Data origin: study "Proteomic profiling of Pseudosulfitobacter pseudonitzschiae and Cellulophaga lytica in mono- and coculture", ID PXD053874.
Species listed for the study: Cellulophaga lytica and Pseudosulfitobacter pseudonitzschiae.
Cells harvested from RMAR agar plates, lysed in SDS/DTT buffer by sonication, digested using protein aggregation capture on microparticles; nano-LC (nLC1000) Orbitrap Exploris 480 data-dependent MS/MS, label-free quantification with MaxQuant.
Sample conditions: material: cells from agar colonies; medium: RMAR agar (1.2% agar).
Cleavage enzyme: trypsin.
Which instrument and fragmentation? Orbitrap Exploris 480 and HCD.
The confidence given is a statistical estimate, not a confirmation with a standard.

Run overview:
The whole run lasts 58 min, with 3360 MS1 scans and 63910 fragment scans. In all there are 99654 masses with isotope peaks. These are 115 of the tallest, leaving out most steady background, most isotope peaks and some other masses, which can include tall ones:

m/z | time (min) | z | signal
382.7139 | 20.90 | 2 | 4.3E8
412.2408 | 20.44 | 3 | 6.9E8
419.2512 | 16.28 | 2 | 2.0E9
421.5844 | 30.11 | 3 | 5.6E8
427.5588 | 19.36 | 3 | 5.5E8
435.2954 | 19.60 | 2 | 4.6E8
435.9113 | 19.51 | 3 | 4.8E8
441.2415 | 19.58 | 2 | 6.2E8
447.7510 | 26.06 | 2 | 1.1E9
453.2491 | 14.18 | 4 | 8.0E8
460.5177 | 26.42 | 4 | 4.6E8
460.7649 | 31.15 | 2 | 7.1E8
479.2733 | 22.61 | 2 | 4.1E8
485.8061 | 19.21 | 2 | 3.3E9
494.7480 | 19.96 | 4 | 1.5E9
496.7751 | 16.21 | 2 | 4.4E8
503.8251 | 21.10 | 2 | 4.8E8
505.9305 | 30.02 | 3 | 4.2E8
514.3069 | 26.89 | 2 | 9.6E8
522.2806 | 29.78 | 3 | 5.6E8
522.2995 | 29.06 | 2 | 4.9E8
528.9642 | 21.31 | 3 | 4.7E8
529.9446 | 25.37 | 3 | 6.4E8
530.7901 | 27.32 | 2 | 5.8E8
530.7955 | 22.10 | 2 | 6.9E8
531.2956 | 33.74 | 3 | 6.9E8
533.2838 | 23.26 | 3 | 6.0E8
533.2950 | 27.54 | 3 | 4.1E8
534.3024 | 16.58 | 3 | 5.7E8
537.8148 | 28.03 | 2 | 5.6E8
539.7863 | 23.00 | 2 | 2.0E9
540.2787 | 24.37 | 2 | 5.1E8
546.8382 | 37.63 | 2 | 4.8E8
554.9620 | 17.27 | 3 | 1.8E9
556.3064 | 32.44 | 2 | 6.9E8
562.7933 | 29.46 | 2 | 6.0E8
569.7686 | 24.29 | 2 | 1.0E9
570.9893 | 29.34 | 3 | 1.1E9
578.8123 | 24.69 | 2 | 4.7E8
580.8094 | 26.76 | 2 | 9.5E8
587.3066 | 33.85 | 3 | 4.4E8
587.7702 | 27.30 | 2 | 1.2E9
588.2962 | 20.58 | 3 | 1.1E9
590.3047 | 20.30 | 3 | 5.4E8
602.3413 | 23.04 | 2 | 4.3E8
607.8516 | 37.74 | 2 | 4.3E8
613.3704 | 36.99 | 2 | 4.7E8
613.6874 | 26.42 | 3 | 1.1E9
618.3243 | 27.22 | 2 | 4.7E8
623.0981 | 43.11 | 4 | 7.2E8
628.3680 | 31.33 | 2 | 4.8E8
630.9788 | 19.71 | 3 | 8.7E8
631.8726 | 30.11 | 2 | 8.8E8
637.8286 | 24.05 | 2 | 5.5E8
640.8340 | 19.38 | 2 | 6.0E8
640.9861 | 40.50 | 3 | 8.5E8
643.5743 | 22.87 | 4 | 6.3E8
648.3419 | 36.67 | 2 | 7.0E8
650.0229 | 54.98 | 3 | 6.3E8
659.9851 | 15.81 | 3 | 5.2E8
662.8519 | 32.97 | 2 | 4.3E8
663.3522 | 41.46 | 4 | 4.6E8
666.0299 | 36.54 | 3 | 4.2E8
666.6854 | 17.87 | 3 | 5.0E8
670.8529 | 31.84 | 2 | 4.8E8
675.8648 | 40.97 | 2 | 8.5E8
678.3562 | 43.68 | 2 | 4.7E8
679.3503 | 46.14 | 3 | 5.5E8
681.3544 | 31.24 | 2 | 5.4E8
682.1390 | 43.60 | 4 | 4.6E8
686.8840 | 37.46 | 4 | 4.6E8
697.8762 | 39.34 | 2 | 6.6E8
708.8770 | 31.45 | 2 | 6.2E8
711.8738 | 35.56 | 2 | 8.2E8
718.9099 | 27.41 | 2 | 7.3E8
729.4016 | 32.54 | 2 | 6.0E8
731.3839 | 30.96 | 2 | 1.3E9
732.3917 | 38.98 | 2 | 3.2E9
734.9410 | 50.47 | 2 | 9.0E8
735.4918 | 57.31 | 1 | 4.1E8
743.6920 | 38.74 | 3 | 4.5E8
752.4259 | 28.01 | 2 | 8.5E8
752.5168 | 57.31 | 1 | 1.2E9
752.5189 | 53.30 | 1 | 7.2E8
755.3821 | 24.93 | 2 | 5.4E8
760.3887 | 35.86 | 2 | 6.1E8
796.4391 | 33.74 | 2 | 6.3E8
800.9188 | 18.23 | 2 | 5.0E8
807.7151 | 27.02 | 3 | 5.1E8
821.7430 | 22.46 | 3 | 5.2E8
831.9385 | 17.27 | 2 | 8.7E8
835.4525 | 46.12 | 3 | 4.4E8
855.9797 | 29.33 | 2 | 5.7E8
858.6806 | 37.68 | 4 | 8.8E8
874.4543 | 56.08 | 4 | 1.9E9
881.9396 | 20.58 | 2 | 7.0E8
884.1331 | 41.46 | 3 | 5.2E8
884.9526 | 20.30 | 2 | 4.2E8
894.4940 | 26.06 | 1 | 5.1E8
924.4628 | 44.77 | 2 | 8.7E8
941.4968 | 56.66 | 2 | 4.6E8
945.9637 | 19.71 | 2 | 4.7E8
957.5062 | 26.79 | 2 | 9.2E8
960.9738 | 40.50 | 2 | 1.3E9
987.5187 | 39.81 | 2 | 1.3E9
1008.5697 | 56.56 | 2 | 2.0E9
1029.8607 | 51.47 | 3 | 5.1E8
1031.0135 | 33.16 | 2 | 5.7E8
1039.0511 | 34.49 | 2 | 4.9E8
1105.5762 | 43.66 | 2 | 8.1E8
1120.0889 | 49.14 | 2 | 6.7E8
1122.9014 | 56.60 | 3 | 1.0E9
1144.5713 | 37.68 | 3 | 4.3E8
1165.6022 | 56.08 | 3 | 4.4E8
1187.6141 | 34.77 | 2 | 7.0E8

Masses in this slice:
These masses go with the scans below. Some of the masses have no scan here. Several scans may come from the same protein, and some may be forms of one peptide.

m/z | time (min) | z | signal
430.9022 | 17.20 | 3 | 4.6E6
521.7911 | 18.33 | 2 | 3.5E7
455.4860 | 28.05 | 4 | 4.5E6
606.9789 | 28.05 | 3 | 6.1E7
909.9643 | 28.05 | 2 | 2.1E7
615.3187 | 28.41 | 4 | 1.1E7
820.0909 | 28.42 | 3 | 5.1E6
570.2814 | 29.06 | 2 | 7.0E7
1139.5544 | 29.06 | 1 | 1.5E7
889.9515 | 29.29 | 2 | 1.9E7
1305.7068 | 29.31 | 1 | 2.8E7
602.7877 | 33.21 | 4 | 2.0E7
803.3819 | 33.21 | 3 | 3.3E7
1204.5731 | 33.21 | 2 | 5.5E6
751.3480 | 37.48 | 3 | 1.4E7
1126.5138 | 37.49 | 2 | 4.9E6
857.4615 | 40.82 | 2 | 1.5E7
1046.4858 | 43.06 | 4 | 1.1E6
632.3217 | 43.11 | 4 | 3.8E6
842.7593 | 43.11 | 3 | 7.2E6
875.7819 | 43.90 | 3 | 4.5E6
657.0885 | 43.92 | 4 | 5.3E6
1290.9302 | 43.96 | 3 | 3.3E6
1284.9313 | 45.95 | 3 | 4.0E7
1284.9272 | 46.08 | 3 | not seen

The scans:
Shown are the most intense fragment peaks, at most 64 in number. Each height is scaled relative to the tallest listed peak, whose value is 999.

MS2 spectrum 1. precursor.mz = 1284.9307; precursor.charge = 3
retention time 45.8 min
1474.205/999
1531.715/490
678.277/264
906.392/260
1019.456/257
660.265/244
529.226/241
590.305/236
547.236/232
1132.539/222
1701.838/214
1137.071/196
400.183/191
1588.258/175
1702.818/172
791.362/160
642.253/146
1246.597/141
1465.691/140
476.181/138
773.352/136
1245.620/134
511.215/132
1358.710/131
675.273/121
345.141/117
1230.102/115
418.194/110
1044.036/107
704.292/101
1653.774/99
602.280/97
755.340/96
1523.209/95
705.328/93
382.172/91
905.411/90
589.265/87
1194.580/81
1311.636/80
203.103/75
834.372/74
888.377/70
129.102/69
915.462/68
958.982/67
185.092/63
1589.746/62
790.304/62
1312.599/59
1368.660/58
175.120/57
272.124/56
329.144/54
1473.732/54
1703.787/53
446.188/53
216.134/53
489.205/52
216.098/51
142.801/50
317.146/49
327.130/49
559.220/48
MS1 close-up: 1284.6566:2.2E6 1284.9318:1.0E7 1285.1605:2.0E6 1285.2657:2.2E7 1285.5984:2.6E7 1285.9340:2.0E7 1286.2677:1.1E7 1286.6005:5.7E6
Fragment matches: y1 +R at 175.120; y4 +QTW at 590.305; y5 +D at 705.328; y6 +E at 834.372; y7 +A at 905.411; y8 +N at 1019.456; y9 +I at 1132.539; y10 +I at 1245.620; y11 +I at 1358.710; y12 +D at 1473.732; y14 +PM at 1701.838; y15++ +K at 915.462; y16++ +S at 958.982; y18++ +GL at 1044.036; y20++ +GE at 1137.071; y21++ +D at 1194.580; y22++ +A at 1230.102; y23++ +Y at 1311.636; y24++ +N at 1368.660; y26++ +PN at 1474.205; y27++ +D at 1531.715; y28++ +I at 1588.258; y29++ +M at 1653.774; b2 +TT at 203.103; b5 +SGA at 418.194; b6 +E at 547.236; b7 +M at 678.277; b8 +I at 791.362; b9 +D at 906.392; y27-NH3++ at 1523.209; b2-H2O at 185.092; b3-H2O at 272.124; b4-H2O at 329.144; b5-H2O at 400.183; b6-H2O at 529.226; b7-H2O at 660.265; b8-H2O at 773.352; b9-H2O at 888.377; b28-H2O++ at 1465.691; internal SGA at 216.098; internal SK at 216.134; internal TSGA at 317.146; internal DPN at 327.130; internal DQT at 345.141; internal EMID at 489.205; internal PNNYAD at 675.273
Best hit: TTSGAEMIDPNNYADGEGLSKPMDIIINAEDQTWR
Conf.: 99%

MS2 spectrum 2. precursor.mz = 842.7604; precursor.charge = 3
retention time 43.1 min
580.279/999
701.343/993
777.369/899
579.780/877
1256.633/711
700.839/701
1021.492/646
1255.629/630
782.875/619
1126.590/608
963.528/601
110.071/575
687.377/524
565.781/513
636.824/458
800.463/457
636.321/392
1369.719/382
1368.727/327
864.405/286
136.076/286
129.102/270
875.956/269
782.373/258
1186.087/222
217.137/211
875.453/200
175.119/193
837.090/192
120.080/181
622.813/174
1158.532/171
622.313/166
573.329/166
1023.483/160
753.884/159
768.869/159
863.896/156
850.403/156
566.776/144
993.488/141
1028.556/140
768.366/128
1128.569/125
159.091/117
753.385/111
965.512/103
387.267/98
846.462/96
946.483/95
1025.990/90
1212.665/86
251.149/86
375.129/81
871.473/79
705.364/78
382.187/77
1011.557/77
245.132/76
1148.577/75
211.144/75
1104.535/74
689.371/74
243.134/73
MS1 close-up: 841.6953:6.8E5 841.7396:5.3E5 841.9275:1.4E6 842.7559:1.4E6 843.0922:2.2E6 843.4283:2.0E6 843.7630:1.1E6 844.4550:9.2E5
Fragment matches: y1 +R at 175.119; y3 +LV at 387.267; y5 +GE at 573.329; y6 +N at 687.377; y7 +I at 800.463; y8 +Y at 963.528; y9 +Y at 1126.590; y10 +E at 1255.629; y11 +L at 1368.727; y12++ +H at 753.385; y14++ +PF at 875.453; b6 at 777.369; b8 +PF at 1021.492; b9 +H at 1158.532; b9++ at 579.780; b10++ +L at 636.321; b11++ +E at 700.839; b12++ +Y at 782.373; b13++ +Y at 863.896; a2 at 129.102; a8 at 993.488; precursor-NH3+++ at 837.090; internal LE at 243.134; internal HL at 251.149; internal PFH at 382.187; H immonium at 110.071; F immonium at 120.080; Y immonium at 136.076; W immonium at 159.091; b9++ isotope at 580.279; b10++ isotope at 636.824; b11++ isotope at 701.343; y12++ isotope at 753.884; b13++ isotope at 864.405; y14++ isotope at 875.956; y10 isotope at 1256.633; y11 isotope at 1369.719
Best hit: GVYWRDPFHLEYYINGELVR
Conf.: 99%

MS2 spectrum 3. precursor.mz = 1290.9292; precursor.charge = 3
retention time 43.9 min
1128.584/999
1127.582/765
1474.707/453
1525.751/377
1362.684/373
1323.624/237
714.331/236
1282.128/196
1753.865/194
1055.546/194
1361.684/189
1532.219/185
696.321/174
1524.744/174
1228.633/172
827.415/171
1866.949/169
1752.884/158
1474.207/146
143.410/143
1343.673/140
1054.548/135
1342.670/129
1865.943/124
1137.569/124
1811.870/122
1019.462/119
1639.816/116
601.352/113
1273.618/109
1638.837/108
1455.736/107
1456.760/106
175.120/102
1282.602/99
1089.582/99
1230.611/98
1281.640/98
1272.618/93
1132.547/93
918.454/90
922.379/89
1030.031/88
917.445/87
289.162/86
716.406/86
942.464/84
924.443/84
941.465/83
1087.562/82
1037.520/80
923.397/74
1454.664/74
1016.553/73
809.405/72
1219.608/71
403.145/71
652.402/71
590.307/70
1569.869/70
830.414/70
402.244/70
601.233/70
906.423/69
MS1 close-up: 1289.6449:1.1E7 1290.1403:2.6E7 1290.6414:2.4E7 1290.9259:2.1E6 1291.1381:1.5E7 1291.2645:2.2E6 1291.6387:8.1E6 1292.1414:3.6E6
Fragment matches: y1 +R at 175.120; y4 +QTW at 590.307; y8 at 1019.462; y9 +I at 1132.547; y26++ at 1474.707; y27++ +D at 1532.219; b9 at 922.379; y12-H2O at 1455.736
Best hit: TTSGAEM[Oxidation]IDPN[Deamidated]NYADGEGLSKPMDIIINAEDQTWR with an M+1 precursor
Conf.: 30%
Lower-ranked matches: TTSGAEM[Oxidation]IDPNN[Deamidated]YADGEGLSKPMDIIINAEDQTWR with an M+1 precursor (prob. 25%); TTSGAEM[Oxidation]IDPNNYADGEGLSKPMDIIINAEDQTWR with an M+2 precursor (prob. 5%)
Deamidation and a 13C precursor both add about 1 Da.

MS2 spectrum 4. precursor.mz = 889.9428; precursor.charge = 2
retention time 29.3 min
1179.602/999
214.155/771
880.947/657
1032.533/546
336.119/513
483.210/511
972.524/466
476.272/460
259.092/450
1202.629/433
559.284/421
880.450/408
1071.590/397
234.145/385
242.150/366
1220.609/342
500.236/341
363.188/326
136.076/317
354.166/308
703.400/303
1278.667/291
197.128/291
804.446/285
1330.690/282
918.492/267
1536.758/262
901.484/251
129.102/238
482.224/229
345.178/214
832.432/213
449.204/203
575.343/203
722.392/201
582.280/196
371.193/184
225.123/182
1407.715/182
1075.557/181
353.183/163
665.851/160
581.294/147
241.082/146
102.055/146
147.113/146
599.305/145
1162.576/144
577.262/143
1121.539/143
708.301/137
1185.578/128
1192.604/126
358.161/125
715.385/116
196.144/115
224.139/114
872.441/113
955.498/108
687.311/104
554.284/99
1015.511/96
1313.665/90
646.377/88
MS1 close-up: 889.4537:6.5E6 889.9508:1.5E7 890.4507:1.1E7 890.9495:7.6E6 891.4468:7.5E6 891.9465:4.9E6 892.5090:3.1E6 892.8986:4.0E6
Fragment matches: y1 +K at 147.113; y5 at 559.284; y8 +SRV at 901.484; y9 +A at 972.524; y10 +V at 1071.590; y11 +M at 1202.629; y12 +Q at 1330.690; y12++ at 665.851; y13++ +L at 722.392; y15++ +GY at 832.432; b3 +DGY at 336.119; b4 +L at 449.204; b5 +Q at 577.262; b6 +M at 708.301; b10 at 1121.539; b11 +V at 1220.609; y1-H2O at 129.102; y9-NH3 at 955.498; y12-NH3 at 1313.665; precursor-H2O++ at 880.947; Y immonium at 136.076
Best hit: DGYLQMVASRVPNSNK
Conf.: 90%

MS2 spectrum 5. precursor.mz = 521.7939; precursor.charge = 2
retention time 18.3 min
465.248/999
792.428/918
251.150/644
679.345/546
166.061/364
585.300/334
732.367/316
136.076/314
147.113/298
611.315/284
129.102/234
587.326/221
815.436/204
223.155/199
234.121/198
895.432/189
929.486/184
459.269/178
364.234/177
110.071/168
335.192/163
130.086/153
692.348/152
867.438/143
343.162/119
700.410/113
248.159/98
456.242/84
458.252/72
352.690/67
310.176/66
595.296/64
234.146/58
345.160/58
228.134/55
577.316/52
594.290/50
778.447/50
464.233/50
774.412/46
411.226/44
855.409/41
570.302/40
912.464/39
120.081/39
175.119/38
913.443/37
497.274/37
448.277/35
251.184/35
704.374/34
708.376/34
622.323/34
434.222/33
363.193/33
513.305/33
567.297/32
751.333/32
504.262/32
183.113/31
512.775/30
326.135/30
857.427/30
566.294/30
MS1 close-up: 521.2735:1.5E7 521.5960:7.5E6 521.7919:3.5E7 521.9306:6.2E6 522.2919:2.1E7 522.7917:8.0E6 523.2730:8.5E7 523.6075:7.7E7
Fragment matches: y1 +K at 147.113; y2 +S at 234.146; y3 +T at 335.192; y4 +I at 448.277; y5 +C[+71.0371] at 622.323; y6 +G at 679.345; y7 +L at 792.428; y8 +H at 929.486; y8++ at 465.248; b2 +IH at 251.150; b3 +L at 364.234; b5 +GC[+71.0371] at 595.296; y1-H2O at 129.102; y1-NH3 at 130.086; y7-H2O at 774.412; y8-NH3 at 912.464; y8-H2O++ at 456.242; a2 at 223.155; internal LGC[+71.0371] at 345.160; H immonium at 110.071
Best hit: IHLGC[+71.0371]ITSK
Conf.: 90%
Likely also present: LNDLQGNLR (2+), giving y1 at 175.119; b2 at 228.134; b3 at 343.162; y4 at 459.269; y5 at 587.326; y6 at 700.410; y7 at 815.436

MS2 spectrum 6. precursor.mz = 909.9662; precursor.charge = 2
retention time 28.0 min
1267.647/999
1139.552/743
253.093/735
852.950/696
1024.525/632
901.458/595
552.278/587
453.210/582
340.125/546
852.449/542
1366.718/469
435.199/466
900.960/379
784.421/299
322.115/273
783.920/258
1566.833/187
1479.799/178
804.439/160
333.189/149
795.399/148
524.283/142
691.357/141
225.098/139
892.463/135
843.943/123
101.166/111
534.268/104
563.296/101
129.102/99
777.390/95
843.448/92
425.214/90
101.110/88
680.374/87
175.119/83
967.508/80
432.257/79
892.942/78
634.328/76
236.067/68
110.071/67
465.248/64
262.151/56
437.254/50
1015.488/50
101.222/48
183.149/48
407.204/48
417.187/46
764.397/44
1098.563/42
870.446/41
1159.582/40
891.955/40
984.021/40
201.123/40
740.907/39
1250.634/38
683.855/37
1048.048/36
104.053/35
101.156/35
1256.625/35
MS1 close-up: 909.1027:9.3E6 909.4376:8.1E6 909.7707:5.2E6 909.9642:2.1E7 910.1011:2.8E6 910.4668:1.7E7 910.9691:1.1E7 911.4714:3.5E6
Fragment matches: y1 +R at 175.119; y2 +S at 262.151; y3 +A at 333.189; y4 +V at 432.257; y5 +M at 563.296; y6 +Q at 691.357; y7 +L at 804.439; y8 +Y at 967.508; y9 +G at 1024.525; y10 +D at 1139.552; y11 +K at 1267.647; y11++ at 634.328; y12 +V at 1366.718; y12++ at 683.855; y13 +L at 1479.799; y14 +S at 1566.833; y14++ at 783.920; y15++ +H at 852.449; b2 +DH at 253.093; b3 +S at 340.125; b4 +L at 453.210; b5 +V at 552.278; b6 +K at 680.374; b7 +D at 795.399; b9 +GY at 1015.488; b11 +LQ at 1256.625; y15-H2O++ at 843.448; y15-NH3++ at 843.943; b3-H2O at 322.115; b4-H2O at 435.199; b5-H2O at 534.268; b7-H2O at 777.390; a2 at 225.098; a4 at 425.214; a5 at 524.283; precursor-H2O++ at 900.960; precursor-NH3++ at 901.458; internal SL at 201.123; internal HSLV at 437.254; M immonium at 104.053; H immonium at 110.071; y14++ isotope at 784.421; y15++ isotope at 852.950
Best hit: DHSLVKDGYLQMVASR
Conf.: 99%

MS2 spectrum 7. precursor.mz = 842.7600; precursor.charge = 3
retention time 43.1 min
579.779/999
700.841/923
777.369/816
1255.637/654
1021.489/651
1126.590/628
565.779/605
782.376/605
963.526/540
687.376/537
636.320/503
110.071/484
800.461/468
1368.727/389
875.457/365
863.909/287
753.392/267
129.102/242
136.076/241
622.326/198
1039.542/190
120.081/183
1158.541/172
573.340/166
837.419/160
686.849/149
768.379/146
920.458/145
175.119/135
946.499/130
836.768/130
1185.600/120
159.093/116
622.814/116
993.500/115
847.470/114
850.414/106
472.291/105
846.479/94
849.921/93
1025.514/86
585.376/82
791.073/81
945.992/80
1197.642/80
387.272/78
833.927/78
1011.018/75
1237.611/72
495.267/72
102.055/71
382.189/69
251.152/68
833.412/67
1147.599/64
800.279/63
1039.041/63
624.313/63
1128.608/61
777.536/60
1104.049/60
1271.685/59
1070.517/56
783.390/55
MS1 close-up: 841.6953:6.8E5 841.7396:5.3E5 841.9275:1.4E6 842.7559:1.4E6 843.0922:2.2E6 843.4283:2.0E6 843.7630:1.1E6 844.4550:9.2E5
The same precursor as scan 2 and at about the same time. Shared peaks include scan 2's y6, y7, y8, y9, y10, y11, y12++ and y14++.
Fragment matches: y1 +R at 175.119; y3 +LV at 387.272; y5 +GE at 573.340; y6 +N at 687.376; y7 +I at 800.461; y8 +Y at 963.526; y9 +Y at 1126.590; y10 +E at 1255.637; y11 +L at 1368.727; y12++ +H at 753.392; y14++ +PF at 875.457; y16++ +RD at 1011.018; y17++ +W at 1104.049; y18++ +Y at 1185.600; b6 at 777.369; b8 +PF at 1021.489; b9 +H at 1158.541; b9++ at 579.779; b10++ +L at 636.320; b11++ +E at 700.841; b12++ +Y at 782.376; b13++ +Y at 863.909; b14++ +I at 920.458; b17++ +NGE at 1070.517; y8-NH3 at 946.499; y10-H2O at 1237.611; a2 at 129.102; a8 at 993.500; precursor-H2O+++ at 836.768; internal HL at 251.152; internal PFH at 382.189; internal PFHLE at 624.313; E immonium at 102.055; H immonium at 110.071; F immonium at 120.081; Y immonium at 136.076; W immonium at 159.093
Best hit: GVYWRDPFHLEYYINGELVR
Conf.: 99%

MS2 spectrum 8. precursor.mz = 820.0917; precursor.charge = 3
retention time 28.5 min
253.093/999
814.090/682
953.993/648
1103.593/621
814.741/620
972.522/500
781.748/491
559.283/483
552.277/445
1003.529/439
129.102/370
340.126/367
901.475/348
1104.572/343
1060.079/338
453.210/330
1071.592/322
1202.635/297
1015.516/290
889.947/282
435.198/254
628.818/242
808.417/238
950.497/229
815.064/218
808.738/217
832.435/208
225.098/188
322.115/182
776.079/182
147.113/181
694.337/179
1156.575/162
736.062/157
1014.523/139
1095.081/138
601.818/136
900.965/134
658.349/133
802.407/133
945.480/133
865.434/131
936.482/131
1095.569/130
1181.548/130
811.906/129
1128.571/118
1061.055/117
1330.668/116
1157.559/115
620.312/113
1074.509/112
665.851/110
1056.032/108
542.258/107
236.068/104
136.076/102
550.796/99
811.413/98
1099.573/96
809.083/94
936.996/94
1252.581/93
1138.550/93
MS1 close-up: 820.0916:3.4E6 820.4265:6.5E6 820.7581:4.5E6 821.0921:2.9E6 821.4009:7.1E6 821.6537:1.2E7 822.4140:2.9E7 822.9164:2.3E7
Relative to scan 6, the neutral mass is about 639.34 Da heavier. The peaks in common include scan 6's b2, b3, b4 and b5. Moved by the same mass, divided by the ion's charge: that scan's y2 to 901.475 (y8 here), y3 to 972.522 (y9 here), y4 to 1071.592 (y10 here), y5 to 1202.635 (y11 here), y11++ to 953.993 (y17++ here).
Fragment matches: y1 +K at 147.113; y5 at 559.283; y6 +V at 658.349; y8 +SR at 901.475; y9 +A at 972.522; y10 +V at 1071.592; y11 +M at 1202.635; y11++ at 601.818; y12++ +Q at 665.851; y15++ +GYL at 832.435; y16++ +D at 889.947; y17++ +K at 953.993; y18++ +V at 1003.529; y19++ +L at 1060.079; y20++ +S at 1103.593; y20+++ at 736.062; y21+++ +H at 781.748; b2 +DH at 253.093; b3 +S at 340.126; b4 +L at 453.210; b5 +V at 552.277; b10 at 1128.571; b11++ +Q at 628.818; b12++ +M at 694.337; b16++ at 900.965; b17++ +V at 950.497; b19++ +PN at 1056.032; b21++ +SN at 1156.575; y1-H2O at 129.102; y5-NH3 at 542.258; y17-NH3++ at 945.480; y20-NH3++ at 1095.081; b3-H2O at 322.115; b4-H2O at 435.198; b11-NH3++ at 620.312; a2 at 225.098; precursor-H2O+++ at 814.090; Y immonium at 136.076
Best hit: DHSLVKDGYLQMVASRVPNSNK
Conf.: 99%

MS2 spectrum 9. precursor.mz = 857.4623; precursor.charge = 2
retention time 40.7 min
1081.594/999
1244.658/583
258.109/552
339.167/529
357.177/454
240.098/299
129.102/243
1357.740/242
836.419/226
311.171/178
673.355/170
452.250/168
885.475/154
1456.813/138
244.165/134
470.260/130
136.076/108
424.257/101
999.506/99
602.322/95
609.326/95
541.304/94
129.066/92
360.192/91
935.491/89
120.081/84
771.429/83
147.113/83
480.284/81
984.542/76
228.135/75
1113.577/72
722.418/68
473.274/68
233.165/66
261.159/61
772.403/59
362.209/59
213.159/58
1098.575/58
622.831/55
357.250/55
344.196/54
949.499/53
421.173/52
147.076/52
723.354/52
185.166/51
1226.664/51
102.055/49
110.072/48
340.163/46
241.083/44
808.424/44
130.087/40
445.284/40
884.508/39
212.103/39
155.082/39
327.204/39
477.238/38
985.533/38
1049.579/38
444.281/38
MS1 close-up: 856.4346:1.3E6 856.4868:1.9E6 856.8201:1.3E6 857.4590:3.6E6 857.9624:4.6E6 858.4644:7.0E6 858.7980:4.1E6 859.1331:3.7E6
Fragment matches: y1 +K at 147.113; y4 +AYV at 480.284; y5 +E at 609.326; y7 +YI at 885.475; y8 +V at 984.542; y9 +P at 1081.594; y9++ at 541.304; y10 +Y at 1244.658; y10++ at 622.831; y11 +I at 1357.740; y12 +V at 1456.813; b2 +EQ at 258.109; b3 +V at 357.177; b4 +I at 470.260; y1-H2O at 129.102; y1-NH3 at 130.087; b2-H2O at 240.098; b2-NH3 at 241.083; b3-H2O at 339.167; b4-H2O at 452.250; a1 at 102.055; internal VI-CO at 185.166; internal VI at 213.159; internal QV at 228.135; internal YPV at 360.192; internal VIYP at 473.274; internal YIEA at 477.238; internal PVYIE at 602.322; internal PVYIEA at 673.355; Y immonium at 136.076
Best hit: EQVIYPVYIEAYVK
Conf.: 99%
Likely also present: LFTLVNGKTSQGVLNDLGEEVLPK (3+), giving y2 at 244.165; b2 at 261.159; y3 at 357.250; b3 at 362.209; y7 at 771.429; y8 at 884.508; y10 at 1113.577; y11 at 1226.664

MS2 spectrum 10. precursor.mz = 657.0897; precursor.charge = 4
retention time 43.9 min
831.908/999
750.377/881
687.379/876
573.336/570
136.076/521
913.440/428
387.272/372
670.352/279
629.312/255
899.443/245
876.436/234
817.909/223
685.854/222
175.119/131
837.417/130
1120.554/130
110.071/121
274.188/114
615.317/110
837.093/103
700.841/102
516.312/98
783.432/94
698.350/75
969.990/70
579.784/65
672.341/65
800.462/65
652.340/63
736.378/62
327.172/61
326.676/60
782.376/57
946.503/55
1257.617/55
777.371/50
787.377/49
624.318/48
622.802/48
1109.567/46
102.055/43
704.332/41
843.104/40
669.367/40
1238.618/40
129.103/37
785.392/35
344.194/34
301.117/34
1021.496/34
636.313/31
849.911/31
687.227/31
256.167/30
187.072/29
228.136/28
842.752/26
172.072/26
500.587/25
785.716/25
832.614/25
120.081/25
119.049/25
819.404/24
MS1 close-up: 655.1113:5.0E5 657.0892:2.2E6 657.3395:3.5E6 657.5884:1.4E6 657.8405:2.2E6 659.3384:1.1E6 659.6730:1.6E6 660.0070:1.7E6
Against scan 2, this peptide measures about 99.07 Da heavier. Recurring here: scan 2's y1, y3, y5, y6 and y7. Shifted by that mass, divided by the ion's charge: that scan's b6 to 876.436 (b7 here), b8 to 1120.554 (b9 here), b9 to 1257.617 (b10 here), b9++ to 629.312 (b10++ here), b10++ to 685.854 (b11++ here).
Fragment matches: y1 +R at 175.119; y2 +V at 274.188; y3 +L at 387.272; y4 +E at 516.312; y5 +G at 573.336; y6 +N at 687.379; y6++ at 344.194; y7 +I at 800.462; y17+++ at 736.378; y20+++ +GVY at 842.752; b3 +VGV at 256.167; b7 at 876.436; b9 +PF at 1120.554; b10 +H at 1257.617; b10++ at 629.312; b11++ +L at 685.854; b12++ +E at 750.377; b12+++ at 500.587; b13++ +Y at 831.908; b14++ +Y at 913.440; b15++ +I at 969.990; y6-H2O at 669.367; y6-NH3 at 670.352; y7-NH3 at 783.432; y8-NH3 at 946.503; y9-NH3 at 1109.567; y10-NH3 at 1238.618; a2 at 129.103; internal NG at 172.072; internal GE at 187.072; internal IN at 228.136; internal NGE at 301.117; internal PFHLE at 624.318; internal PFHLEY at 787.377; E immonium at 102.055; H immonium at 110.071; F immonium at 120.081; Y immonium at 136.076
Best hit: VGVYWRDPFHLEYYINGELVR
Conf.: 99%

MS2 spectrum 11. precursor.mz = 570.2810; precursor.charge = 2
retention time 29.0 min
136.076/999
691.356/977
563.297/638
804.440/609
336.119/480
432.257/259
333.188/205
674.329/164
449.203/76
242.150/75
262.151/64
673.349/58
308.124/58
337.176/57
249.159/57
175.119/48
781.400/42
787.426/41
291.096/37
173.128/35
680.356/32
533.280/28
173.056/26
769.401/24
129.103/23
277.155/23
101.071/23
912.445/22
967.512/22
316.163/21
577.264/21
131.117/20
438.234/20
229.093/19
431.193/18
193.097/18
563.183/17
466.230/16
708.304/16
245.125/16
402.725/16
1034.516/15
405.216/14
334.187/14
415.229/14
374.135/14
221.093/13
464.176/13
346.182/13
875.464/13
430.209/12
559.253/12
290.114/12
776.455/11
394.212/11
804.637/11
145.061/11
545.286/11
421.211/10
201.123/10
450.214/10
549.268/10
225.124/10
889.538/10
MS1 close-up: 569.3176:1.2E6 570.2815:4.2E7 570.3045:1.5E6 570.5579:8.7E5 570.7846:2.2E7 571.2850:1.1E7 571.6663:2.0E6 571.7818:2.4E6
Compared with scan 4, the neutral mass is about 639.32 Da lighter. The peaks in common include scan 4's b3, b4, b5 and b6. Shifted by that mass, divided by the ion's charge: that scan's y10 to 432.257 (y4 here), y11 to 563.297 (y5 here), y12 to 691.356 (y6 here), y12++ to 346.182 (y6++ here), y13++ to 402.725 (y7++ here).
Fragment matches: y1 +R at 175.119; y2 +S at 262.151; y3 +A at 333.188; y4 +V at 432.257; y5 +M at 563.297; y6 +Q at 691.356; y6++ at 346.182; y7 +L at 804.440; y7++ at 402.725; y8 +Y at 967.512; b2 +DG at 173.056; b3 +Y at 336.119; b4 +L at 449.203; b5 +Q at 577.264; b6 +M at 708.304; y2-NH3 at 245.125; y3-NH3 at 316.163; y4-NH3 at 415.229; y5-H2O at 545.286; y6-H2O at 673.349; y6-NH3 at 674.329; y6-H2O++ at 337.176; y7-NH3++ at 394.212; b4-H2O at 431.193; b5-H2O at 559.253; a2 at 145.061; a3 at 308.124; a4 at 421.211; a5 at 549.268; internal GY-CO at 193.097; internal GY at 221.093; internal LQ at 242.150; internal YL-CO at 249.159; internal YL at 277.155; internal YLQ at 405.216; internal QMVA at 430.209; Q immonium at 101.071; Y immonium at 136.076
Best hit: DGYLQMVASR
Conf.: 99%

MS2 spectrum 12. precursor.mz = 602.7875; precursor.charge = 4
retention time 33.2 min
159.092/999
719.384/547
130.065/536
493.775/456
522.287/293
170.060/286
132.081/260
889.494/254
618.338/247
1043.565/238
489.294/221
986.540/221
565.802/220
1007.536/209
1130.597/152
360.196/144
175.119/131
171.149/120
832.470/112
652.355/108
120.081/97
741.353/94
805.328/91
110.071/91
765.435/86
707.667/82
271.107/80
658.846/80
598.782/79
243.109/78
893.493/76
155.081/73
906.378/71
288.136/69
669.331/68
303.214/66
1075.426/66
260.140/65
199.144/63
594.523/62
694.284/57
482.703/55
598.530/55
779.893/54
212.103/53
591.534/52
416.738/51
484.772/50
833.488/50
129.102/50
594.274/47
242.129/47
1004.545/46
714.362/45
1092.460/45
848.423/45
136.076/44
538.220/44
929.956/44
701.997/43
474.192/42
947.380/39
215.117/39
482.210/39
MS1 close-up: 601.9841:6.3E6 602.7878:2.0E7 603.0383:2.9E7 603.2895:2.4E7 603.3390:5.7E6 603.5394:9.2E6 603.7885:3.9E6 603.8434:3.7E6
Fragment matches: y1 +R at 175.119; y2 +K at 303.214; y3 +W at 489.294; y4 +E at 618.338; y5 +T at 719.384; y5++ at 360.196; y6 +L at 832.470; y6++ at 416.738; y7 +G at 889.494; y8 +P at 986.540; y8++ at 493.775; y9 +G at 1043.565; y9++ at 522.287; y10 +S at 1130.597; y10++ at 565.802; y11++ +W at 658.846; y13++ +NQ at 779.893; y14++ +H at 848.423; y15++ +Y at 929.956; y16+++ +F at 669.331; y17+++ +D at 707.667; y18+++ +T at 741.353; b2 +WT at 288.136; b7++ at 482.703; b8 +Q at 1092.460; y8-H2O++ at 484.772; y12-NH3++ at 714.362; b7-NH3++ at 474.192; b8-NH3 at 1075.426; b8-NH3++ at 538.220; a2 at 260.140; precursor-NH3++++ at 598.530; internal GP at 155.081; internal GPG at 212.103; internal NQ at 243.109; H immonium at 110.071; F immonium at 120.081; Y immonium at 136.076; W immonium at 159.092; precursor-NH3++++ isotope at 598.782
Best hit: WTDFYHNQWSGPGLTEWKR
Conf.: 99%

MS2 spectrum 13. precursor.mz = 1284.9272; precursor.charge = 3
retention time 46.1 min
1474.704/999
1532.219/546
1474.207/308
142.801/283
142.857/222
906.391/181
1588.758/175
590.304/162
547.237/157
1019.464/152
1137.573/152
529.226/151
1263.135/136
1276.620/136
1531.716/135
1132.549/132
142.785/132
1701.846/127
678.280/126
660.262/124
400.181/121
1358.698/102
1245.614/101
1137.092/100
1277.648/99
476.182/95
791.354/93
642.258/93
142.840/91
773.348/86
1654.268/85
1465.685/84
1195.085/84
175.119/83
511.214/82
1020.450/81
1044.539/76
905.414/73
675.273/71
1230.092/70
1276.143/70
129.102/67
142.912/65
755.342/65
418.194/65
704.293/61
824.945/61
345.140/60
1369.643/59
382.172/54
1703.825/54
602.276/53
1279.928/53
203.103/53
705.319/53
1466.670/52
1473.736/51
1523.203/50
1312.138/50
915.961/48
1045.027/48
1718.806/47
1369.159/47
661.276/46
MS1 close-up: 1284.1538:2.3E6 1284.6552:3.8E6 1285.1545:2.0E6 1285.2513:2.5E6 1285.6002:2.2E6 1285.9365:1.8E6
Same precursor as scan 1 and at about the same time. The peaks in common include scan 1's y9, y10, y11, y12, y14, y22++, y26++ and y27++.
Fragment matches: y1 +R at 175.119; y4 +QTW at 590.304; y7 +AED at 905.414; y8 +N at 1019.464; y9 +I at 1132.549; y10 +I at 1245.614; y11 +I at 1358.698; y12 +D at 1473.736; y14 +PM at 1701.846; y22++ at 1230.092; y26++ at 1474.207; y27++ +D at 1531.716; b2 +TT at 203.103; b5 +SGA at 418.194; b6 +E at 547.237; b7 +M at 678.280; b8 +I at 791.354; b9 +D at 906.391; b28++ at 1474.704; y27-NH3++ at 1523.203; b5-H2O at 400.181; b6-H2O at 529.226; b7-H2O at 660.262; b8-H2O at 773.348; b28-H2O++ at 1465.685; internal DQT at 345.140; internal PNNYAD at 675.273
Best hit: TTSGAEMIDPNNYADGEGLSKPMDIIINAEDQTWR
Conf.: 99%

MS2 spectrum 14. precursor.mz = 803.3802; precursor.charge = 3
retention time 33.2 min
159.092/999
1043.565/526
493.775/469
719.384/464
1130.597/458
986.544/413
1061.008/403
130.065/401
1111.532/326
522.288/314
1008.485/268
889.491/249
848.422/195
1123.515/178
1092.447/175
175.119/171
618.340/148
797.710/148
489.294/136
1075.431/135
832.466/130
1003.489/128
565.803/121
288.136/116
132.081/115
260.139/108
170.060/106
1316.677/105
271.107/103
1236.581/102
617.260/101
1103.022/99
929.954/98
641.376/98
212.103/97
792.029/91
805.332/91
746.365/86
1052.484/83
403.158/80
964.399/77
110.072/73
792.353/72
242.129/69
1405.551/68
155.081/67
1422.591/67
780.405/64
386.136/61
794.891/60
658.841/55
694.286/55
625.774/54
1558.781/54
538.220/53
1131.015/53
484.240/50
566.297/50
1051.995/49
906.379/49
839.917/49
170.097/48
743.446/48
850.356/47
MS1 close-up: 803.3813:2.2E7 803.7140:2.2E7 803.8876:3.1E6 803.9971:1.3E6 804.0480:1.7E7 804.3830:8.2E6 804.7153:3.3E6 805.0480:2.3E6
Same neutral mass as scan 12, in a different charge state and at about the same time. The peaks in common include that scan's y8++, y9, y9++, y10, y10++, y11++, y14++ and y15++.
Fragment matches: y1 +R at 175.119; y3 +WK at 489.294; y4 +E at 618.340; y5 +T at 719.384; y6 +L at 832.466; y7 +G at 889.491; y8 +P at 986.544; y8++ at 493.775; y9 +G at 1043.565; y9++ at 522.288; y10 +S at 1130.597; y10++ at 565.803; y11 +W at 1316.677; y11++ at 658.841; y13 +NQ at 1558.781; y14++ +H at 848.422; y15++ +Y at 929.954; y16++ +F at 1003.489; y17++ +D at 1061.008; y18++ +T at 1111.532; b2 +WT at 288.136; b3 +D at 403.158; b6 +FYH at 850.356; b7 +N at 964.399; b8 +Q at 1092.447; b11 +WSG at 1422.591; y14-NH3++ at 839.917; y17-H2O++ at 1051.995; y17-NH3++ at 1052.484; y18-NH3++ at 1103.022; b8-NH3 at 1075.431; b8-NH3++ at 538.220; b11-NH3 at 1405.551; a2 at 260.139; precursor-NH3+++ at 797.710; internal GP at 155.081; internal GPG at 212.103; H immonium at 110.072; W immonium at 159.092
Best hit: WTDFYHNQWSGPGLTEWKR
Conf.: 99%

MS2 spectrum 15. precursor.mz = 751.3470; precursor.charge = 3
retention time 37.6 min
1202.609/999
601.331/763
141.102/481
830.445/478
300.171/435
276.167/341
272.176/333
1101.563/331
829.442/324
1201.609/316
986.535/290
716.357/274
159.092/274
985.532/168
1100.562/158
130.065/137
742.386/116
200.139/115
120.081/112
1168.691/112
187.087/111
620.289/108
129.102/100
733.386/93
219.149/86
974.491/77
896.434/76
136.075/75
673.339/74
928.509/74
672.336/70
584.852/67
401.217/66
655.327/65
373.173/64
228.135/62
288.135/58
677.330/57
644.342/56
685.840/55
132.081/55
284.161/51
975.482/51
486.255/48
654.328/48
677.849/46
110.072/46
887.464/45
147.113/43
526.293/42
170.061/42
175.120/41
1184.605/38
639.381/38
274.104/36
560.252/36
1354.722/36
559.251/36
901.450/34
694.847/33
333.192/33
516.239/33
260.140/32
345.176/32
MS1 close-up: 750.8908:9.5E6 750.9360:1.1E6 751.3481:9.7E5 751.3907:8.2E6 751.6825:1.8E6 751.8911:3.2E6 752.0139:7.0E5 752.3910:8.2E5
Compared with scan 14, this peptide measures about 156.10 Da lighter. Recurring here: that scan's b2. Moved by the same mass: that scan's y3 to 333.192 (y2 here), y7 to 733.386 (y6 here), y8 to 830.445 (y7 here), y9 to 887.464 (y8 here), y10 to 974.491 (y9 here).
Fragment matches: y1 +K at 147.113; y2 +W at 333.192; y6 at 733.386; y7 +P at 830.445; y8 +G at 887.464; y9 +S at 974.491; b2 +WT at 288.135; y1-H2O at 129.102; y6-NH3 at 716.357; a2 at 260.140; H immonium at 110.072; F immonium at 120.081; Y immonium at 136.075; W immonium at 159.092
Best hit: WTDFYHNQWSGPGLTEWK
Conf.: 90%

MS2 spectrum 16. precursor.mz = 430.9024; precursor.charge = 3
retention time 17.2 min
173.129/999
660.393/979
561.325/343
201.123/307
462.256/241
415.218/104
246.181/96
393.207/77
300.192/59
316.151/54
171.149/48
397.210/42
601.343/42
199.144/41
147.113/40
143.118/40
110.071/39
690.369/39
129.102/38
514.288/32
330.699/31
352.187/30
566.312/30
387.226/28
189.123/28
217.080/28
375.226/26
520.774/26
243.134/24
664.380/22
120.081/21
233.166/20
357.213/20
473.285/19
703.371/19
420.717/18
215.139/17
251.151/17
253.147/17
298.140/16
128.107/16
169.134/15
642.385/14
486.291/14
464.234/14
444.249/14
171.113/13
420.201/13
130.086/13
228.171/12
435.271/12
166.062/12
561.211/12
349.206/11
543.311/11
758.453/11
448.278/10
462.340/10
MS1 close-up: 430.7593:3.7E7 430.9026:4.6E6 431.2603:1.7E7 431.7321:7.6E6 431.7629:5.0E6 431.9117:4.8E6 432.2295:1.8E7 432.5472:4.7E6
Fragment matches: y3 +FIR at 435.271; y4 +M at 566.312; y5 +H at 703.371; y5++ at 352.187; y6++ +H at 420.717; y7++ +S at 464.234; y8++ +L at 520.774; y9+++ +H at 393.207; b2 +IH at 251.151; H immonium at 110.071; F immonium at 120.081
Best hit: IHLSHHMFIR
Conf.: 90%
Likely also present: SIVVSEVK (2+), giving y1 at 147.113; b2 at 201.123; y2 at 246.181; b3 at 300.192; y3 at 375.226; y4 at 462.256; b5 at 486.291; y5 at 561.325; y6 at 660.393

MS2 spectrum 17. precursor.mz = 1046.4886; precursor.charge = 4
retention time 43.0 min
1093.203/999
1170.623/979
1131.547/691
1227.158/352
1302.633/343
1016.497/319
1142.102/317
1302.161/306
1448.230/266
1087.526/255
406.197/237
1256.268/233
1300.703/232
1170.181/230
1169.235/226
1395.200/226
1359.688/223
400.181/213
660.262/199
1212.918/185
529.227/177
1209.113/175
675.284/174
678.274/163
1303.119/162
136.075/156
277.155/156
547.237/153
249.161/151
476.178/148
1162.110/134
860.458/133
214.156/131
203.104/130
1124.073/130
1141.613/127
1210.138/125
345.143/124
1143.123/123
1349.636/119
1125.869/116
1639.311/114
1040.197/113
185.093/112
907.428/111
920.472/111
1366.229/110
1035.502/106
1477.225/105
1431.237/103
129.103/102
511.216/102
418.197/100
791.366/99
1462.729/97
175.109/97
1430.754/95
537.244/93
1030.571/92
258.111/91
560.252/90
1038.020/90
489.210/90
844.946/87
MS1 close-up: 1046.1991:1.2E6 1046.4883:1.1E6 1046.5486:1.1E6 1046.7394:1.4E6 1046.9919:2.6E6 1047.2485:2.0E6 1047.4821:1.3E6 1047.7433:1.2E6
Compared with scan 1, the neutral mass is about 330.16 Da heavier. Recurring here: that scan's b2, b5, b6, b7 and b8. Moved by the same mass, divided by the ion's charge: that scan's y4 to 920.472 (y7 here), y5 to 1035.502 (y8 here), y8 to 1349.636 (y11 here), y16++ to 1124.073 (y19++ here), y18++ to 1209.113 (y21++ here).
Fragment matches: y7 at 920.472; y8 +D at 1035.502; y11 +NAE at 1349.636; y12 +I at 1462.729; y14++ +II at 844.946; y17++ +PMD at 1016.497; y19++ +SK at 1124.073; y21++ +GL at 1209.113; y23++ +GE at 1302.161; y24++ +D at 1359.688; y25++ +A at 1395.200; y29++ at 1639.311; y29+++ at 1093.203; y30+++ +D at 1131.547; y31+++ +I at 1169.235; y32+++ +M at 1212.918; b2 +TT at 203.104; b5 +SGA at 418.197; b6 +E at 547.237; b7 +M at 678.274; b8 +I at 791.366; y1-H2O at 129.103; b2-H2O at 185.093; b5-H2O at 400.181; b6-H2O at 529.227; b7-H2O at 660.262; a2 at 175.109; internal GAE at 258.111; internal DQT at 345.143; internal EMID at 489.210; internal PNNYA at 560.252; internal PNNYAD at 675.284; Y immonium at 136.075
Best hit: TTSGAEMIDPNNYADGEGLSKPMDIIINAEDQTWRSDK
Conf.: 90%

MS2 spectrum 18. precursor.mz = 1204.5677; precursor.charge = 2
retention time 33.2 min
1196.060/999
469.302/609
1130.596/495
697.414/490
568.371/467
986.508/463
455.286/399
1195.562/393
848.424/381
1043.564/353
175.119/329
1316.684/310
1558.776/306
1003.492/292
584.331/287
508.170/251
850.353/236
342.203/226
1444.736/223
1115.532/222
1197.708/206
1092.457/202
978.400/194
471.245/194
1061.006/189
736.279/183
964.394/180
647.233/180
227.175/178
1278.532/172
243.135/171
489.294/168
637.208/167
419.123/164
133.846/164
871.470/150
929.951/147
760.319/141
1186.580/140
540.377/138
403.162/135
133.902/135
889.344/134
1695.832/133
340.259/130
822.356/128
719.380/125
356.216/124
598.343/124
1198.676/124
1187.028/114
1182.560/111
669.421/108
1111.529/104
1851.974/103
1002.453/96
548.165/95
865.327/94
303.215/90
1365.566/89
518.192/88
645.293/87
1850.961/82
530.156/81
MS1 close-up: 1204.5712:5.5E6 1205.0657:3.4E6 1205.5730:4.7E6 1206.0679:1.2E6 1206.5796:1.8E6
Same neutral mass as scan 12, in a different charge state and at about the same time. Recurring here: that scan's y1, y2, y3, y5, y9, y10, y14++ and y15++.
Fragment matches: y1 +R at 175.119; y2 +K at 303.215; y3 +W at 489.294; y5 +TE at 719.380; y9 at 1043.564; y10 +S at 1130.596; y11 +W at 1316.684; y12 +Q at 1444.736; y13 +N at 1558.776; y14 +H at 1695.832; y14++ at 848.424; y15++ +Y at 929.951; y16++ +F at 1003.492; y17++ +D at 1061.006; y18++ +T at 1111.529; b3 +WTD at 403.162; b6 +FYH at 850.353; b7 +N at 964.394; b8 +Q at 1092.457; b9 +W at 1278.532; b10 +S at 1365.566; b12++ +GP at 760.319; y7-H2O at 871.470; a6 at 822.356; precursor-H2O++ at 1195.562; precursor-NH3++ at 1196.060
Best hit: WTDFYHNQWSGPGLTEWKR
Conf.: 99%

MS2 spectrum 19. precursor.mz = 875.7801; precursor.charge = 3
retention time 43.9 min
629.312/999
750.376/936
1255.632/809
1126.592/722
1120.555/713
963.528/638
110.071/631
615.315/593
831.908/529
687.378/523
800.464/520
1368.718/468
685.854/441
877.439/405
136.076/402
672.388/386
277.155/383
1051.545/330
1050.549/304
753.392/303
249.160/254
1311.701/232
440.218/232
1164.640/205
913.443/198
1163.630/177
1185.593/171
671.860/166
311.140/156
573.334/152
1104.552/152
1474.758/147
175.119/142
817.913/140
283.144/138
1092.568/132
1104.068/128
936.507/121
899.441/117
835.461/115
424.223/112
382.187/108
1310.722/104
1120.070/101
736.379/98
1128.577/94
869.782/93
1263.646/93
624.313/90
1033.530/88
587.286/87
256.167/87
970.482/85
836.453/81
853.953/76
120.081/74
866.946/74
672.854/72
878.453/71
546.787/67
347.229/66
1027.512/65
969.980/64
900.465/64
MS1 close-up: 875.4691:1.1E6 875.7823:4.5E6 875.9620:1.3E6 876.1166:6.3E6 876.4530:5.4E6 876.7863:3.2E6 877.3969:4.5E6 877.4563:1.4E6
Same neutral mass as scan 10, in a different charge state and at about the same time. Recurring here: scan 10's b12++, b13++, b14++, b15++, y1, y5, y6 and y7.
Fragment matches: y1 +R at 175.119; y5 at 573.334; y6 +N at 687.378; y7 +I at 800.464; y8 +Y at 963.528; y9 +Y at 1126.592; y10 +E at 1255.632; y11 +L at 1368.718; y12++ +H at 753.392; y17++ at 1104.068; y18++ +Y at 1185.593; y20++ +GV at 1263.646; b3 +VGV at 256.167; b9 at 1120.555; b10++ +H at 629.312; b11++ +L at 685.854; b12++ +E at 750.376; b13++ +Y at 831.908; b14++ +Y at 913.443; b15++ +I at 969.980; y13-H2O++ at 817.913; y14-NH3++ at 866.946; a9 at 1092.568; precursor-H2O+++ at 869.782; internal YI-CO at 249.160; internal YI at 277.155; internal PFH at 382.187; internal YYI at 440.218; internal PFHLE at 624.313; H immonium at 110.071; F immonium at 120.081; Y immonium at 136.076; b15++ isotope at 970.482
Best hit: VGVYWRDPFHLEYYINGELVR
Conf.: 99%

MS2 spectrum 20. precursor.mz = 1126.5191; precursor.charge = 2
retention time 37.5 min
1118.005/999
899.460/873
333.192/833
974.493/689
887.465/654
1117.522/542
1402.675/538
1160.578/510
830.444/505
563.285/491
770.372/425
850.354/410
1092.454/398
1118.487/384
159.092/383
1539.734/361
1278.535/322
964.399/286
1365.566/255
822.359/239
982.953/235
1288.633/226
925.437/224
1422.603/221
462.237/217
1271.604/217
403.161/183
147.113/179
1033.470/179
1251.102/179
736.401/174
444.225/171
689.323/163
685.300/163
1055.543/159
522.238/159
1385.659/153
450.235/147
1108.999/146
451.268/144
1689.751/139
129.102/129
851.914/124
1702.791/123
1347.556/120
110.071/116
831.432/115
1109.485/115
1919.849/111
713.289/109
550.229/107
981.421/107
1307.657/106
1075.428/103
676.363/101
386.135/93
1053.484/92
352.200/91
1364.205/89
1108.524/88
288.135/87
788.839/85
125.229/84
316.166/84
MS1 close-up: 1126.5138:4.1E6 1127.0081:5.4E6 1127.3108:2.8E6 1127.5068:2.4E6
The same neutral mass as scan 15, in a different charge state and at about the same time. Shared peaks include that scan's b2, y1, y2, y7, y8 and y9.
Fragment matches: y1 +K at 147.113; y2 +W at 333.192; y3 +E at 462.237; y4 +T at 563.285; y5 +L at 676.363; y7 +PG at 830.444; y8 +G at 887.465; y9 +S at 974.493; y10 +W at 1160.578; y11 +Q at 1288.633; y12 +N at 1402.675; y13 +H at 1539.734; y13++ at 770.372; y14 +Y at 1702.791; y14++ at 851.914; y15++ +F at 925.437; y16++ +D at 982.953; y17++ +T at 1033.470; b2 +WT at 288.135; b3 +D at 403.161; b4 +F at 550.229; b5 +Y at 713.289; b6 +H at 850.354; b7 +N at 964.399; b8 +Q at 1092.454; b9 +W at 1278.535; b10 +S at 1365.566; b11 +G at 1422.603; b13++ +PG at 788.839; b14 +L at 1689.751; b16 +TE at 1919.849; y1-H2O at 129.102; y2-NH3 at 316.166; y3-H2O at 444.225; y11-NH3 at 1271.604; y12-NH3 at 1385.659; b8-NH3 at 1075.428; b10-H2O at 1347.556; a4 at 522.238; a5 at 685.300; a6 at 822.359; precursor-H2O++ at 1117.522; precursor-NH3++ at 1118.005; H immonium at 110.071; W immonium at 159.092
Best hit: WTDFYHNQWSGPGLTEWK
Conf.: 99%

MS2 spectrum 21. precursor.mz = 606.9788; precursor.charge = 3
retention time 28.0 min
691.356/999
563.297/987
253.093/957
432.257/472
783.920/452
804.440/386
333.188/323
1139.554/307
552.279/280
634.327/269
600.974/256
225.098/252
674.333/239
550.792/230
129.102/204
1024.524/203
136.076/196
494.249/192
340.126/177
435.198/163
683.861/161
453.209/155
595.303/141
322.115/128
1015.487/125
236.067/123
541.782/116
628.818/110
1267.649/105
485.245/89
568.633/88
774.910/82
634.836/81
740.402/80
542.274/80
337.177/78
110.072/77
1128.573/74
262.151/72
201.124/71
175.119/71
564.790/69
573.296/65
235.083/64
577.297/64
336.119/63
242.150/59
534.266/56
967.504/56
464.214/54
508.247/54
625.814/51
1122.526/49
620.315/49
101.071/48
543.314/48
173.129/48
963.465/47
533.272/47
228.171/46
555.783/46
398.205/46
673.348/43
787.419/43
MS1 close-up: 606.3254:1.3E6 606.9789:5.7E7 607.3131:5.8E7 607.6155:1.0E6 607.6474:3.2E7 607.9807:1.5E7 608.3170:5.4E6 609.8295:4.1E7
The same neutral mass as scan 6, at another charge and at about the same time. Recurring here: that scan's y7, y8, y9, y10, y11, y11++, y12++ and y14++.
Fragment matches: y1 +R at 175.119; y2 +S at 262.151; y3 +A at 333.188; y4 +V at 432.257; y5 +M at 563.297; y6 +Q at 691.356; y7 +L at 804.440; y8 +Y at 967.504; y9 +G at 1024.524; y10 +D at 1139.554; y11 +K at 1267.649; y11++ at 634.327; y12++ +V at 683.861; y13++ +L at 740.402; y14++ +S at 783.920; y15+++ +H at 568.633; b2 +DH at 253.093; b3 +S at 340.126; b4 +L at 453.209; b5 +V at 552.279; b7++ +KD at 398.205; b9 +GY at 1015.487; b9++ at 508.247; b10 +L at 1128.573; b10++ at 564.790; b11++ +Q at 628.818; y6-H2O at 673.348; y6-NH3 at 674.333; y6-H2O++ at 337.177; y7-NH3 at 787.419; y10-NH3 at 1122.526; y11-NH3++ at 625.814; y14-H2O++ at 774.910; b2-H2O at 235.083; b3-H2O at 322.115; b4-H2O at 435.198; b5-H2O at 534.266; b10-H2O++ at 555.783; a2 at 225.098; precursor-H2O+++ at 600.974; internal SL-CO at 173.129; internal SL at 201.124; internal VK at 228.171; internal LQ at 242.150; internal DGY at 336.119; internal KDGY at 464.214; Q immonium at 101.071; H immonium at 110.072; Y immonium at 136.076
Best hit: DHSLVKDGYLQMVASR
Conf.: 99%

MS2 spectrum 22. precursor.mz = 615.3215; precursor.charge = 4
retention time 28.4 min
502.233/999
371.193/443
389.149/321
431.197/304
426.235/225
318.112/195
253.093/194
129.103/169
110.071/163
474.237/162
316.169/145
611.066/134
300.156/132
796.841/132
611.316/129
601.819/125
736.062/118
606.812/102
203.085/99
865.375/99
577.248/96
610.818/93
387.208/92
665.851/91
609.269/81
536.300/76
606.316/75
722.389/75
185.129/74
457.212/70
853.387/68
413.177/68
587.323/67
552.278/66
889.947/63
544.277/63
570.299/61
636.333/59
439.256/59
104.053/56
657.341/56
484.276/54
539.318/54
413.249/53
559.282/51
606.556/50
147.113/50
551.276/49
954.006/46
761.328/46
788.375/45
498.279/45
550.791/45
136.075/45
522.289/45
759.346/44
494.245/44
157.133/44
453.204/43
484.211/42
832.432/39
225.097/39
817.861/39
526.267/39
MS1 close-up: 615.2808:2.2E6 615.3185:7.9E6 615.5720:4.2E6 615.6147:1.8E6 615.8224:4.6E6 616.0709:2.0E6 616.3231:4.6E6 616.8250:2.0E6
Same neutral mass as scan 8, in a different charge state and at about the same time. Recurring here: that scan's y1, y5, y11++, y12++, y15++, y16++, y17++ and y20+++.
Fragment matches: y1 +K at 147.113; y5 at 559.282; y10++ at 536.300; y11++ +M at 601.819; y12++ +Q at 665.851; y13++ +L at 722.389; y15++ +GY at 832.432; y16++ +D at 889.947; y17++ +K at 954.006; y17+++ at 636.333; y20+++ +SLV at 736.062; b2 +DH at 253.093; b4 +SL at 453.204; b5 +V at 552.278; y1-H2O at 129.103; y12-NH3++ at 657.341; a2 at 225.097; precursor-H2O++++ at 610.818; precursor-NH3++++ at 611.066; internal PNSN at 413.177; M immonium at 104.053; H immonium at 110.071; Y immonium at 136.075; precursor-NH3++++ isotope at 611.316
Best hit: DHSLVKDGYLQMVASRVPNSNK
Conf.: 99%

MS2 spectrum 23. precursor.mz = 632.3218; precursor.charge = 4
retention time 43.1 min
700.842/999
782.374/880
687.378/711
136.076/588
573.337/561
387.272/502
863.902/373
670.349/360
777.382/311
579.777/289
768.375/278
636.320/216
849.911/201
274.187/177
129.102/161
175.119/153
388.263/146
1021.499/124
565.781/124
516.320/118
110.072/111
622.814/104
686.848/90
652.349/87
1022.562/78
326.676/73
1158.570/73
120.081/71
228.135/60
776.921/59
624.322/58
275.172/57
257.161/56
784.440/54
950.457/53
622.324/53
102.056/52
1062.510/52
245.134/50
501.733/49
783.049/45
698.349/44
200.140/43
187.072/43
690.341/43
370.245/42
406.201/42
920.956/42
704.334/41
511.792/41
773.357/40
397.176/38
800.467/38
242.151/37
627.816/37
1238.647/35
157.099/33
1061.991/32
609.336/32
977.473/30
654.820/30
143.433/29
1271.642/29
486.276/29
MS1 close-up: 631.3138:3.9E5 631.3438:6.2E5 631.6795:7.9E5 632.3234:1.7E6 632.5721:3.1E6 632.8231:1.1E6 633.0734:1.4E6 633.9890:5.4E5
Same neutral mass as scan 7, in a different charge state and at about the same time. Recurring here: that scan's b11++, b12++, b13++, y1, y3, y5, y6 and y7.
Fragment matches: y1 +R at 175.119; y2 +V at 274.187; y3 +L at 387.272; y4 +E at 516.320; y5 +G at 573.337; y6 +N at 687.378; y7 +I at 800.467; y15+++ at 622.324; b2 +GV at 157.099; b6 at 777.382; b8 +PF at 1021.499; b9 +H at 1158.570; b9++ at 579.777; b10 +L at 1271.642; b10++ at 636.320; b11++ +E at 700.842; b12++ +Y at 782.374; b13++ +Y at 863.902; b15++ +IN at 977.473; y2-NH3 at 257.161; y3-NH3 at 370.245; y6-NH3 at 670.349; b12-H2O++ at 773.357; b17-NH3++ at 1061.991; a2 at 129.102; precursor-H2O++++ at 627.816; internal GE at 187.072; internal IN-CO at 200.140; internal IN at 228.135; internal LEY at 406.201; E immonium at 102.056; H immonium at 110.072; F immonium at 120.081; Y immonium at 136.076
Best hit: GVYWRDPFHLEYYINGELVR
Conf.: 99%

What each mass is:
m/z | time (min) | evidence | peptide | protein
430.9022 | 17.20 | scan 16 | IHLSHHMFIR | Beta-agarase (F0R9F8)
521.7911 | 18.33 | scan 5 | IHLGC[+71.0371]ITSK | Beta-agarase (F0R9F8)
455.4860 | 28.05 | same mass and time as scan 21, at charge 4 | DHSLVKDGYLQMVASR | Beta-agarase (F0R9F8)
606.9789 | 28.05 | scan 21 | DHSLVKDGYLQMVASR | Beta-agarase (F0R9F8)
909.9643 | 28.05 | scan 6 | DHSLVKDGYLQMVASR | Beta-agarase (F0R9F8)
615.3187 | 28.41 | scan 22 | DHSLVKDGYLQMVASRVPNSNK | Beta-agarase (F0R9F8)
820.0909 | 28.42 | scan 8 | DHSLVKDGYLQMVASRVPNSNK | Beta-agarase (F0R9F8)
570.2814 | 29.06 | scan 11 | DGYLQMVASR | Beta-agarase (F0R9F8)
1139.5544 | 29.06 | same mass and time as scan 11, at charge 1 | DGYLQMVASR | Beta-agarase (F0R9F8)
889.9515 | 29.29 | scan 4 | DGYLQMVASRVPNSNK | Beta-agarase (F0R9F8)
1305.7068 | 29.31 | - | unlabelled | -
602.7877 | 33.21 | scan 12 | WTDFYHNQWSGPGLTEWKR | Beta-agarase (F0R9F8)
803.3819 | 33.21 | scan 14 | WTDFYHNQWSGPGLTEWKR | Beta-agarase (F0R9F8)
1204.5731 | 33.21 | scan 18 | WTDFYHNQWSGPGLTEWKR | Beta-agarase (F0R9F8)
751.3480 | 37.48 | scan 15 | WTDFYHNQWSGPGLTEWK | Beta-agarase (F0R9F8)
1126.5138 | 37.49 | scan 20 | WTDFYHNQWSGPGLTEWK | Beta-agarase (F0R9F8)
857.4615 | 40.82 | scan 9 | EQVIYPVYIEAYVK | Beta-agarase (F0R9F8)
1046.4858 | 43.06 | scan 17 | TTSGAEMIDPNNYADGEGLSKPMDIIINAEDQTWRSDK | Beta-agarase (F0R9F8)
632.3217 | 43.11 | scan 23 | GVYWRDPFHLEYYINGELVR | Beta-agarase (F0R9F8)
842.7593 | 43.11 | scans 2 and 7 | GVYWRDPFHLEYYINGELVR | Beta-agarase (F0R9F8)
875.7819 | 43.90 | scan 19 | VGVYWRDPFHLEYYINGELVR | Beta-agarase (F0R9F8)
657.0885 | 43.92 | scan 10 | VGVYWRDPFHLEYYINGELVR | Beta-agarase (F0R9F8)
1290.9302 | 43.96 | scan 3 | TTSGAEM[Oxidation]IDPN[Deamidated]NYADGEGLSKPMDIIINAEDQTWR with an M+1 precursor (only a guess) | Beta-agarase (F0R9F8), if the peptide is right
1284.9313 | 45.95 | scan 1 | TTSGAEMIDPNNYADGEGLSKPMDIIINAEDQTWR | Beta-agarase (F0R9F8)
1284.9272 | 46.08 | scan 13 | TTSGAEMIDPNNYADGEGLSKPMDIIINAEDQTWR | Beta-agarase (F0R9F8)

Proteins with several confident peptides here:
- Scans 1, 2, 4, 5, 6, 7, 8, 9, 10, 11, 12, 13, 14, 15, 16, 17, 18, 19, 20, 21, 22 and 23: 13 peptides of Beta-agarase (Celly_0445, F0R9F8). These scans cover residues 92-155, 201-210 and 240-298 of its 329 residues. Scan 3 may belong here too.